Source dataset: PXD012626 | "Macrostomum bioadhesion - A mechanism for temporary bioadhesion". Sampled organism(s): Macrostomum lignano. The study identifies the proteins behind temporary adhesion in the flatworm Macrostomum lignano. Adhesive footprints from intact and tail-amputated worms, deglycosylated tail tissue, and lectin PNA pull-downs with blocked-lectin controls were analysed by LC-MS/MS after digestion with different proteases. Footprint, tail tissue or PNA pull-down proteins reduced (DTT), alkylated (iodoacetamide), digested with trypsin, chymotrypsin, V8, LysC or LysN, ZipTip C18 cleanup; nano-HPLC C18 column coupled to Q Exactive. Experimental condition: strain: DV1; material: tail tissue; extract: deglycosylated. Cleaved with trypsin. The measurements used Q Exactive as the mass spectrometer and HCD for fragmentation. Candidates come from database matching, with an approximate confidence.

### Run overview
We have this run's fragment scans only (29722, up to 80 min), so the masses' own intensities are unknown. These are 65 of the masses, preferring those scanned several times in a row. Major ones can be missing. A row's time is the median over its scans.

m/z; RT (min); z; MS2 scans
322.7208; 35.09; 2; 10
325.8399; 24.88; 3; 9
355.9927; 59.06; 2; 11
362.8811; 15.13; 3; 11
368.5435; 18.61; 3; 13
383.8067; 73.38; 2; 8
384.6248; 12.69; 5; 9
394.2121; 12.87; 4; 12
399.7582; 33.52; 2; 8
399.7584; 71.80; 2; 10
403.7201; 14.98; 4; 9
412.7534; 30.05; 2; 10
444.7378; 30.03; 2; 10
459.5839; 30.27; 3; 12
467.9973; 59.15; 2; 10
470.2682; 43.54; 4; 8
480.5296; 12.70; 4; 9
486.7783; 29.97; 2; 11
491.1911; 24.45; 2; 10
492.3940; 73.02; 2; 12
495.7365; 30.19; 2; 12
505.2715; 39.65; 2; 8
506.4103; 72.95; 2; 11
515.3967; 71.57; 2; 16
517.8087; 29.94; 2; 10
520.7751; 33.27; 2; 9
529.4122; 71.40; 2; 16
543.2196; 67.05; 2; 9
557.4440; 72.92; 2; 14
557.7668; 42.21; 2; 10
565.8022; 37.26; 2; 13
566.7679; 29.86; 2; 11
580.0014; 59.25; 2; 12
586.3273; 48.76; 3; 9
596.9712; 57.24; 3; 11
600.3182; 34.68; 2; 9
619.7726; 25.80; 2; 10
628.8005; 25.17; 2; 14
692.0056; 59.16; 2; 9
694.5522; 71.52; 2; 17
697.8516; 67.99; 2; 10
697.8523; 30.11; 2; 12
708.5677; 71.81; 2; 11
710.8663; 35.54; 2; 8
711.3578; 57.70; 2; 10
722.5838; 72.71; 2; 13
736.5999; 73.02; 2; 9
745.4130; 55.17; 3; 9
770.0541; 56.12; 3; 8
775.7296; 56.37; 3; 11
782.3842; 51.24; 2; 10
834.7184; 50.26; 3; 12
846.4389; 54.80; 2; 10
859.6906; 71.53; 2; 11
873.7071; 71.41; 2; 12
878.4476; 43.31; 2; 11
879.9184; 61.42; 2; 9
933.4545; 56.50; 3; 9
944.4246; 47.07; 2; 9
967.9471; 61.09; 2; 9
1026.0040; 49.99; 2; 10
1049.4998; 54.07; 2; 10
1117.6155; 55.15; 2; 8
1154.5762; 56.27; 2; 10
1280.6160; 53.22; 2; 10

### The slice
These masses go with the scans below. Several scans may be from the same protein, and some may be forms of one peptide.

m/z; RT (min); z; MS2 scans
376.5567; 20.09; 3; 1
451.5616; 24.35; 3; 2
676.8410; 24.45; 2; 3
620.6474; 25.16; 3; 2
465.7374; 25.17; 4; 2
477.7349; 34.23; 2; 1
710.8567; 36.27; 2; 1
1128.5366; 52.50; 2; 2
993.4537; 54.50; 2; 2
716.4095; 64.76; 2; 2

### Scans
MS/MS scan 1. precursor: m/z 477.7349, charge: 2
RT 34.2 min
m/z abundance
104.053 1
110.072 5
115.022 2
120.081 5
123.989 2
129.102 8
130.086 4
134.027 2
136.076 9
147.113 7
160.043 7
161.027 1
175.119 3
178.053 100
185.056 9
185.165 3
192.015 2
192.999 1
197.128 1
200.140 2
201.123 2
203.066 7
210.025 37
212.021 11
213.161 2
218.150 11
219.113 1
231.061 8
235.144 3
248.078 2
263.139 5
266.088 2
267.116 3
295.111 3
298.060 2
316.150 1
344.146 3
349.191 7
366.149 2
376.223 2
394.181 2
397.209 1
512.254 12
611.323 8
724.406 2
Candidates: {"DDLVYMAK": 0.99}
Protein: 14-3-3 domain-containing protein (BOX15_Mlig010039g1, A0A267DBP9)
Peak assignments: 104.053 immonium M, 129.102 y1-H2O, 130.086 y1-NH3, 136.076 immonium Y, 147.113 y1, 200.140 y2-H2O, 201.123 y2-NH3, 203.066 a2, 218.150 y2, 231.061 b2, 316.150 a3, 344.146 b3, 349.191 y3, 366.149 YMA internal, 376.223 LVY internal, 394.181 VYM internal, 512.254 y4, 611.323 y5, 724.406 y6

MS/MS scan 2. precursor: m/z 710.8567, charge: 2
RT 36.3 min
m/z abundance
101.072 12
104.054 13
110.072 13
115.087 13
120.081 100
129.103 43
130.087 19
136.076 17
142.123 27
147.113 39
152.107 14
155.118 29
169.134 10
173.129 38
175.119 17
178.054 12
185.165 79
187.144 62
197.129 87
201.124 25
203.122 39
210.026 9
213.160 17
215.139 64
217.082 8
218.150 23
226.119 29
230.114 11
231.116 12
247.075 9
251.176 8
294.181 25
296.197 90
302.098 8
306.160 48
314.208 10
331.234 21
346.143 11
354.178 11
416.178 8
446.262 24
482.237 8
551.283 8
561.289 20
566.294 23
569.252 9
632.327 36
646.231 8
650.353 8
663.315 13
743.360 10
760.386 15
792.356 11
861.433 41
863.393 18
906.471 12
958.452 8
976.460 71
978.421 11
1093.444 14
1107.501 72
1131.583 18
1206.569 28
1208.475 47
Candidates: {"LTVMDTQADDLAK": 0.99}
Protein: Uncharacterized protein (BOX15_Mlig007387g1, A0A267EGK1)
Peak assignments: 101.072 immonium Q, 104.054 immonium M, 129.103 y1-H2O, 130.087 y1-NH3, 147.113 y1, 187.144 a2, 197.129 b2-H2O, 201.124 y2-NH3, 203.122 VM-CO internal, 215.139 b2, 217.082 DT internal, 218.150 y2, 230.114 TQ internal, 231.116 VM internal, 247.075 MD internal, 296.197 b3-H2O, 302.098 ADD internal, 314.208 b3, 331.234 y3, 346.143 VMD internal, 416.178 DTQA internal, 446.262 y4, 561.289 y5, 632.327 y6, 743.360 y7-NH3, 760.386 y7, 861.433 y8, 958.452 y9-H2O, 976.460 y9, 1107.501 y10, 1206.569 y11

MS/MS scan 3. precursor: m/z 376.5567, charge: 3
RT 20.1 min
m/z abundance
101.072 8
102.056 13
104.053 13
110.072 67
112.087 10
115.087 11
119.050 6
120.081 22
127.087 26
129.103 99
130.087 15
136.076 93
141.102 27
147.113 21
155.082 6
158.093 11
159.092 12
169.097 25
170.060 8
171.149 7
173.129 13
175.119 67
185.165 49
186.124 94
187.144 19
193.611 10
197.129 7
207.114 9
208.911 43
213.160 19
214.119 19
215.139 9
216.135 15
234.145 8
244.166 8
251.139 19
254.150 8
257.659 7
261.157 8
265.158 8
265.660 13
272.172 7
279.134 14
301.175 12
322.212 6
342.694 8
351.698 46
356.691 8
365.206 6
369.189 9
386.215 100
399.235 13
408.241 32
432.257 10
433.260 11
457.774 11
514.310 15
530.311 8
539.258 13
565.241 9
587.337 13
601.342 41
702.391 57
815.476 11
Candidates: {"NVVLTSKPNR": 0.99}
Protein: Uncharacterized protein (BOX15_Mlig007489g2, A0A267ETH5)
Peak assignments: 112.087 immonium R-NH3, 158.093 y1-NH3, 175.119 y1, 186.124 a2, 193.611 y3^2, 214.119 b2, 257.659 y4^2, 301.175 y5^2, 342.694 y6-H2O^2, 351.698 y6^2, 369.189 y3-NH3, 386.215 y3, 399.235 y7-H2O^2, 408.241 y7^2, 457.774 y8^2, 514.310 y4, 601.342 y5, 702.391 y6, 815.476 y7

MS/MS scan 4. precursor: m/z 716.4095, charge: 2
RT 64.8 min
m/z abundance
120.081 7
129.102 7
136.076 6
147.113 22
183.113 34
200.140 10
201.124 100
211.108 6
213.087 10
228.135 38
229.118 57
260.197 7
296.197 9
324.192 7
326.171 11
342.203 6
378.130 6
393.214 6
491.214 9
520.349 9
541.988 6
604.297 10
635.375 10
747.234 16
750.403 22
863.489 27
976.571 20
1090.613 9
Candidates: {"EVLNLLDDFLIK": 0.99}
Protein: 14-3-3 domain-containing protein (BOX15_Mlig010039g1, A0A267DBP9)
Peak assignments: 120.081 immonium F, 129.102 y1-H2O, 147.113 y1, 200.140 LN-CO internal, 201.124 a2, 211.108 b2-H2O, 228.135 LN internal, 229.118 b2, 260.197 y2, 324.192 b3-H2O, 342.203 b3, 378.130 DDF internal, 491.214 LDDF internal, 520.349 y4, 635.375 y5, 750.403 y6, 863.489 y7, 976.571 y8, 1090.613 y9

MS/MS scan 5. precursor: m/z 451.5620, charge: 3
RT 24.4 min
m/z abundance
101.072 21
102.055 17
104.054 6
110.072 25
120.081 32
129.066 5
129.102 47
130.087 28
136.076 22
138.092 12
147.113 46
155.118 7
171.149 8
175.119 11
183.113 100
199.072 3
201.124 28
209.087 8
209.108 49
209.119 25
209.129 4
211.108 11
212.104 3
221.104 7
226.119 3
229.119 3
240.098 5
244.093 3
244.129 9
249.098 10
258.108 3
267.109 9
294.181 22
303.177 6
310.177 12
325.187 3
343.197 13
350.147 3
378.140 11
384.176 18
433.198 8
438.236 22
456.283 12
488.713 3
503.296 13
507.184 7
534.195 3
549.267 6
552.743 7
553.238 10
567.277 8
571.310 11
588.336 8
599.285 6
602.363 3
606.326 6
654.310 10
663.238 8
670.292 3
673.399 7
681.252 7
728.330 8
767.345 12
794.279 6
Candidates: {"KDVIDQSEGAYK": 0.99}
Protein: 14-3-3 domain-containing protein (BOX15_Mlig010039g1, A0A267DBP9)
Peak assignments: 101.072 immonium Q, 102.055 immonium E, 129.102 y1-H2O, 130.087 y1-NH3, 136.076 immonium Y, 147.113 y1, 211.108 y4-NH3^2, 226.119 b2-H2O, 240.098 EGA-H2O internal, 244.129 b2, 258.108 EGA internal, 310.177 y2, 325.187 b3-H2O, 343.197 b3, 438.236 y4, 456.283 b4, 549.267 y5-H2O, 567.277 y5, 571.310 b5, 654.310 y6

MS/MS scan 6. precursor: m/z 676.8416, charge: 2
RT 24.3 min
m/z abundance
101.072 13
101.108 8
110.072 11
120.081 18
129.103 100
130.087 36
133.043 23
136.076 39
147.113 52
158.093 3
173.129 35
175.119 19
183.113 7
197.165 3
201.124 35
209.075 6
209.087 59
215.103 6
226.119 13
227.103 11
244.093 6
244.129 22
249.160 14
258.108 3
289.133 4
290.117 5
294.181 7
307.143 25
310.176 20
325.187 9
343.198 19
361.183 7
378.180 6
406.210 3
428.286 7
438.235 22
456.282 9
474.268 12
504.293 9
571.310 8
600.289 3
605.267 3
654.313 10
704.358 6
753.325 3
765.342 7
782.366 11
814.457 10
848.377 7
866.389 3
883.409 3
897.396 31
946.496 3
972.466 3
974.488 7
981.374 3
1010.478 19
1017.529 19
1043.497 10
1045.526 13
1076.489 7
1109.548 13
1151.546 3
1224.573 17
The same neutral mass as scan 5, in a different charge state and at about the same time. Shared peaks include scan 5's b2, b3, b4, b5, y1, y2, y4 and y6.
Candidates: {"KDVIDQSEGAYK": 0.99}
Protein: 14-3-3 domain-containing protein (BOX15_Mlig010039g1, A0A267DBP9)
Peak assignments: 101.072 immonium Q, 101.108 a1, 129.103 y1-H2O, 130.087 y1-NH3, 136.076 immonium Y, 147.113 y1, 215.103 DV internal, 226.119 b2-H2O, 227.103 b2-NH3, 244.093 DQ internal, 244.129 b2, 258.108 EGA internal, 310.176 y2, 325.187 b3-H2O, 343.198 b3, 428.286 a4, 438.235 y4, 456.282 b4, 571.310 b5, 654.313 y6, 765.342 y7-NH3, 782.366 y7, 897.396 y8, 972.466 b9, 1010.478 y9, 1043.497 b10, 1109.548 y10, 1224.573 y11

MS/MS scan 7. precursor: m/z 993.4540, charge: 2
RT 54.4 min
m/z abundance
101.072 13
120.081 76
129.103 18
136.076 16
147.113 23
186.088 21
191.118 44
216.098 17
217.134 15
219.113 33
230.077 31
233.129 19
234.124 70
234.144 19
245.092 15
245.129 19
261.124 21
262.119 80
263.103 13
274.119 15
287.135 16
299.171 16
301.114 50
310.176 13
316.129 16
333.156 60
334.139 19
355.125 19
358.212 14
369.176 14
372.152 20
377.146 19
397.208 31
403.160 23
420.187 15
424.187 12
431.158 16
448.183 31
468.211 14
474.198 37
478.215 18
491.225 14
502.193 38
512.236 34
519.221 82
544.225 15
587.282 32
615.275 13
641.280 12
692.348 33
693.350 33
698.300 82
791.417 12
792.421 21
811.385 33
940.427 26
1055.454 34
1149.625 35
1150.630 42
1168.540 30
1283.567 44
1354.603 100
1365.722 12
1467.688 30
Candidates: {"AFDNAIADLDEIGEDSYK": 0.99}
Protein: 14-3-3 domain-containing protein (BOX15_Mlig010039g1, A0A267DBP9)
Peak assignments: 120.081 immonium F, 129.103 y1-H2O, 136.076 immonium Y, 147.113 y1, 186.088 NA internal, 191.118 a2, 219.113 b2, 230.077 DN internal, 263.103 FD internal, 299.171 NAI internal, 301.114 DNA internal, 310.176 y2, 316.129 b3-H2O, 334.139 b3, 377.146 FDN internal, 397.208 y3, 420.187 a4, 431.158 b4-NH3, 448.183 b4, 491.225 a5, 502.193 b5-NH3, 512.236 y4, 519.221 b5, 615.275 b6-NH3, 641.280 y5, 698.300 y6, 811.385 y7, 940.427 y8, 1055.454 y9, 1168.540 y10, 1283.567 y11, 1354.603 y12, 1467.688 y13

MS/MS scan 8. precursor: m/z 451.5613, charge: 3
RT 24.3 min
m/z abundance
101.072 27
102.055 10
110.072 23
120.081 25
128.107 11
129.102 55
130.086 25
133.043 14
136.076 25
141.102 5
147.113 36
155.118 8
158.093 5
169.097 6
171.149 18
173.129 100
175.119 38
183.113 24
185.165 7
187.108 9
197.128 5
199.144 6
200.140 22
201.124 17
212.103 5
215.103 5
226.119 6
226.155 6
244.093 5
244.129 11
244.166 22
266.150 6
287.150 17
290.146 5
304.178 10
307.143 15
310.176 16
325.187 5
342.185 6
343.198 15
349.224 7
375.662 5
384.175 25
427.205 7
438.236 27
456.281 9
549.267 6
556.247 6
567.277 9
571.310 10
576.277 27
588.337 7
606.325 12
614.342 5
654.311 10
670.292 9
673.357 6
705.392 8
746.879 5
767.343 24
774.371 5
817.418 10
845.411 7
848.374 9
The same precursor as scan 5 and at about the same time. Recurring here: scan 5's b3, b4, b5, y1, y2, y4, y5 and y6.
Candidates: {"KDVIDQSEGAYK": 0.99}
Protein: 14-3-3 domain-containing protein (BOX15_Mlig010039g1, A0A267DBP9)
Peak assignments: 101.072 immonium Q, 102.055 immonium E, 129.102 y1-H2O, 130.086 y1-NH3, 136.076 immonium Y, 147.113 y1, 226.119 b2-H2O, 244.129 b2, 310.176 y2, 325.187 b3-H2O, 343.198 b3, 438.236 y4, 456.281 b4, 549.267 y5-H2O, 567.277 y5, 571.310 b5, 654.311 y6

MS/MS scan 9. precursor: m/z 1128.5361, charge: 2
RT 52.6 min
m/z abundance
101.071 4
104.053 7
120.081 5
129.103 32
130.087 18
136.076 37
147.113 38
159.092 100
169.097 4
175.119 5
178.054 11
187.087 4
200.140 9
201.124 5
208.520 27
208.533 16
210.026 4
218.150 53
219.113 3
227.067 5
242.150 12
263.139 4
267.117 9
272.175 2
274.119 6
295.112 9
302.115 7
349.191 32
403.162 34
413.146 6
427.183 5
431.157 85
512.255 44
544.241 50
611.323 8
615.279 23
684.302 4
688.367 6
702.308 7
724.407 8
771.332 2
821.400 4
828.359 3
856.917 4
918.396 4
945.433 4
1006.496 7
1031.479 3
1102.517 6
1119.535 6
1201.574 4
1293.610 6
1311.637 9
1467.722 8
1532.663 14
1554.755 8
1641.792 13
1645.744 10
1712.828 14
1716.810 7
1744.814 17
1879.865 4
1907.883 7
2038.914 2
Against scan 1, this peptide measures about 1301.60 Da heavier. Recurring here: scan 1's y1, y2, y3, y4, y5 and y6. Moved by the same mass: that scan's b2 to 1532.663 (b14 here), b3 to 1645.744 (b15 here).
Candidates: {"[+42.0106]-SDWLASSGVSNRDDLVYMAK": 0.99}
Protein: 14-3-3 domain-containing protein (BOX15_Mlig010039g1, A0A267DBP9)
Peak assignments: 104.053 immonium M, 129.103 y1-H2O, 130.087 y1-NH3, 136.076 immonium Y, 147.113 y1, 159.092 immonium W, 200.140 y2-H2O, 201.124 y2-NH3, 218.150 y2, 227.067 b2-H2O, 263.139 VY internal, 267.117 YM-CO internal, 274.119 DW-CO internal, 295.112 YM internal, 302.115 DW internal, 349.191 y3, 403.162 a3, 413.146 b3-H2O, 431.157 b3, 512.255 y4, 544.241 b4, 611.323 y5, 615.279 b5, 684.302 b6-H2O, 702.308 b6, 724.407 y6, 771.332 b7-H2O, 821.400 y15^2, 828.359 b8-H2O, 856.917 y16^2, 945.433 b9, 1006.496 y18^2, 1119.535 prec-H2O^2, 1311.637 y11, 1467.722 y13, 1532.663 b14, 1554.755 y14, 1641.792 y15, 1645.744 b15, 1712.828 y16, 1716.810 a16, 1744.814 b16, 1907.883 b17, 2038.914 b18

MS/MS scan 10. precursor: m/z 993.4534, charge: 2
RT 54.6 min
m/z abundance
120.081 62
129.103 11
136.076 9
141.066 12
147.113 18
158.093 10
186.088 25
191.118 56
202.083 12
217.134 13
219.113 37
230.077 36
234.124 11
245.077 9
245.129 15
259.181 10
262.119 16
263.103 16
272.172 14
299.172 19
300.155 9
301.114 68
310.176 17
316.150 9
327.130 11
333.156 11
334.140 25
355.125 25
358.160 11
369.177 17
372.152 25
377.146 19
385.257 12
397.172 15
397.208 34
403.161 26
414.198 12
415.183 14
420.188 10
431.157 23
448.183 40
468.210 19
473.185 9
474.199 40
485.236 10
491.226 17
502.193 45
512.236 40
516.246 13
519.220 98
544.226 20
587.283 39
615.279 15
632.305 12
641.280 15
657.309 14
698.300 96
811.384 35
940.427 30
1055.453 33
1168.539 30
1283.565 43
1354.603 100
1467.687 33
The same precursor as scan 7 and at about the same time. The peaks in common include that scan's y6, y7, y8, y9, y10, y11, y12 and y13.
Candidates: {"AFDNAIADLDEIGEDSYK": 0.99}
Protein: 14-3-3 domain-containing protein (BOX15_Mlig010039g1, A0A267DBP9)
Peak assignments: 120.081 immonium F, 129.103 y1-H2O, 136.076 immonium Y, 147.113 y1, 158.093 NA-CO internal, 186.088 NA internal, 191.118 a2, 202.083 DN-CO internal, 219.113 b2, 230.077 DN internal, 245.077 DE internal, 263.103 FD internal, 299.172 NAI internal, 300.155 IAD internal, 301.114 DNA internal, 310.176 y2, 334.140 b3, 358.160 LDE internal, 377.146 FDN internal, 397.208 y3, 414.198 DNAI internal, 415.183 ADLD internal, 420.188 a4, 431.157 b4-NH3, 448.183 b4, 473.185 DLDE internal, 491.226 a5, 502.193 b5-NH3, 512.236 y4, 519.220 b5, 615.279 b6-NH3, 632.305 b6, 641.280 y5, 698.300 y6, 811.384 y7, 940.427 y8, 1055.453 y9, 1168.539 y10, 1283.565 y11, 1354.603 y12, 1467.687 y13

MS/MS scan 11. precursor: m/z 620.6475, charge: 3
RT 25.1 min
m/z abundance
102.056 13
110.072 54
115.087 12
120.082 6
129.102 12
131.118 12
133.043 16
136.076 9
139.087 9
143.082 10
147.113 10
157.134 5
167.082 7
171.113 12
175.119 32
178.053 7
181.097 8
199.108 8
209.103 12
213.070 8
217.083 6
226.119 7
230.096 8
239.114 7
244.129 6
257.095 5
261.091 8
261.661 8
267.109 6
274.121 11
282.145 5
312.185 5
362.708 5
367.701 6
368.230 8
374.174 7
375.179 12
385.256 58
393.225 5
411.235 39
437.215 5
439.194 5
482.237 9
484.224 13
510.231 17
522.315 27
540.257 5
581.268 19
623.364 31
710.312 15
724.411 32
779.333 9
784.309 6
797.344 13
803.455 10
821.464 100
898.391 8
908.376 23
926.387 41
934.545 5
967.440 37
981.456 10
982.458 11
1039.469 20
Candidates: {"AATEHAESELPTTHPIR": 0.99}
Protein: 14-3-3 domain-containing protein (BOX15_Mlig010039g1, A0A267DBP9)
Peak assignments: 102.056 immonium E, 110.072 immonium H, 115.087 a2, 143.082 b2, 171.113 PT-CO internal, 175.119 y1, 181.097 PT-H2O internal, 199.108 PT internal, 209.103 HA internal, 217.083 ES internal, 226.119 b3-H2O, 239.114 TH internal, 244.129 b3, 261.661 y4^2, 267.109 EH internal, 312.185 y5^2, 362.708 y6^2, 368.230 y3-NH3, 385.256 y3, 411.235 y7^2, 437.215 PTTH internal, 439.194 ATEH internal, 482.237 a5, 510.231 b5, 522.315 y4, 581.268 b6, 623.364 y5, 710.312 b7, 724.411 y6, 779.333 b8-H2O, 797.344 b8, 803.455 y7-H2O, 821.464 y7, 898.391 a9, 908.376 b9-H2O, 926.387 b9, 934.545 y8, 1039.469 b10

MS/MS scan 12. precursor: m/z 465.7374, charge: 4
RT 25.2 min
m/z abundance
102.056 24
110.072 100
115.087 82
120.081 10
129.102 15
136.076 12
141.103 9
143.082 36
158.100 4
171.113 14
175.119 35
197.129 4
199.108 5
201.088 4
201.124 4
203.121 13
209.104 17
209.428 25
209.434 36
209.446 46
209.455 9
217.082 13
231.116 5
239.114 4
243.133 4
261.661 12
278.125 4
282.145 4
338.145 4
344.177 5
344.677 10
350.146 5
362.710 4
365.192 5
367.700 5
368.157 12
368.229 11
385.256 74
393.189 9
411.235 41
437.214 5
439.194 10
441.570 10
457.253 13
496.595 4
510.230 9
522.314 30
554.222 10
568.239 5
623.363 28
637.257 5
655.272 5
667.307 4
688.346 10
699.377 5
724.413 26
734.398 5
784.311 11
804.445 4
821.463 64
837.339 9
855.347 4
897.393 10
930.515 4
Same neutral mass as scan 11, at another charge and at about the same time. The peaks in common include that scan's y3, y4, y4^2, y5, y6, y6^2, y7 and y7^2.
Candidates: {"AATEHAESELPTTHPIR": 0.99}
Protein: 14-3-3 domain-containing protein (BOX15_Mlig010039g1, A0A267DBP9)
Peak assignments: 102.056 immonium E, 110.072 immonium H, 115.087 a2, 143.082 b2, 171.113 PT-CO internal, 175.119 y1, 199.108 PT internal, 201.088 AE internal, 209.104 HA internal, 217.082 ES internal, 239.114 TH internal, 243.133 EL internal, 261.661 y4^2, 338.145 EHA internal, 350.146 TEH-H2O internal, 362.710 y6^2, 368.157 TEH internal, 368.229 y3-NH3, 385.256 y3, 411.235 y7^2, 437.214 PTTH internal, 439.194 ATEH internal, 496.595 y13^3, 510.230 b5, 522.314 y4, 623.363 y5, 724.413 y6, 804.445 y7-NH3, 821.463 y7

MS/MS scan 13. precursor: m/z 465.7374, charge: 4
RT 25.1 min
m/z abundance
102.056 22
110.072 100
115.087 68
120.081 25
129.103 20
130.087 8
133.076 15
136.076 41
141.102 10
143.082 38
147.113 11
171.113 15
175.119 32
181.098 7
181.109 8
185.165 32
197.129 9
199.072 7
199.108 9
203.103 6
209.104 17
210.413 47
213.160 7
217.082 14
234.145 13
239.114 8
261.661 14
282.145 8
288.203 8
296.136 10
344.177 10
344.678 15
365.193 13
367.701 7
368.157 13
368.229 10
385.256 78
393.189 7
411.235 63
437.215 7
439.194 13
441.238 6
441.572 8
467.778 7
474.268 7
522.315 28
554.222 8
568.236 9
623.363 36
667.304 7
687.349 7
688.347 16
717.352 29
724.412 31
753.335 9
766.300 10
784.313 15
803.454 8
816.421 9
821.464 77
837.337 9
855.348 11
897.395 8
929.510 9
The same precursor as scan 12 and at about the same time. Shared peaks include scan 12's y1, y3, y4, y4^2, y5, y6, y7 and y7^2.
Candidates: {"AATEHAESELPTTHPIR": 0.99}
Protein: 14-3-3 domain-containing protein (BOX15_Mlig010039g1, A0A267DBP9)
Peak assignments: 102.056 immonium E, 110.072 immonium H, 115.087 a2, 143.082 b2, 171.113 PT-CO internal, 175.119 y1, 181.098 PT-H2O internal, 181.109 HA-CO internal, 199.072 ES-H2O internal, 199.108 PT internal, 203.103 TT internal, 209.104 HA internal, 217.082 ES internal, 239.114 TH internal, 261.661 y4^2, 288.203 y2, 368.157 TEH internal, 368.229 y3-NH3, 385.256 y3, 411.235 y7^2, 437.215 PTTH internal, 439.194 ATEH internal, 441.238 ELPT internal, 467.778 y8^2, 522.315 y4, 623.363 y5, 724.412 y6, 803.454 y7-H2O, 821.464 y7

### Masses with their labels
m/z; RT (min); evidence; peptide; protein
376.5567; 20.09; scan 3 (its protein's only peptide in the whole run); NVVLTSKPNR; Uncharacterized protein (A0A267ETH5) (rests on one peptide)
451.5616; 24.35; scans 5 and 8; KDVIDQSEGAYK; 14-3-3 domain-containing protein (A0A267DBP9)
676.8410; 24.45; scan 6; KDVIDQSEGAYK; 14-3-3 domain-containing protein (A0A267DBP9)
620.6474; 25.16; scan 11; AATEHAESELPTTHPIR; 14-3-3 domain-containing protein (A0A267DBP9)
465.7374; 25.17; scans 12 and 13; AATEHAESELPTTHPIR; 14-3-3 domain-containing protein (A0A267DBP9)
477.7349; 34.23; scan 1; DDLVYMAK; 14-3-3 domain-containing protein (A0A267DBP9)
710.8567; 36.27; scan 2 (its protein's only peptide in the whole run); LTVMDTQADDLAK; Uncharacterized protein (A0A267EGK1) (rests on one peptide)
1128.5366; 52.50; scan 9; [+42.0106]-SDWLASSGVSNRDDLVYMAK; 14-3-3 domain-containing protein (A0A267DBP9)
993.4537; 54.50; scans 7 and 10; AFDNAIADLDEIGEDSYK; 14-3-3 domain-containing protein (A0A267DBP9)
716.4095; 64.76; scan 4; EVLNLLDDFLIK; 14-3-3 domain-containing protein (A0A267DBP9)

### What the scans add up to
- Scans 1, 4, 5, 6, 7, 8, 9, 10, 11, 12 and 13: 6 peptides of 14-3-3 domain-containing protein (BOX15_Mlig010039g1, A0A267DBP9). These scans cover residues 2-21, 106-117, 149-177 and 205-222 of its 251 residues.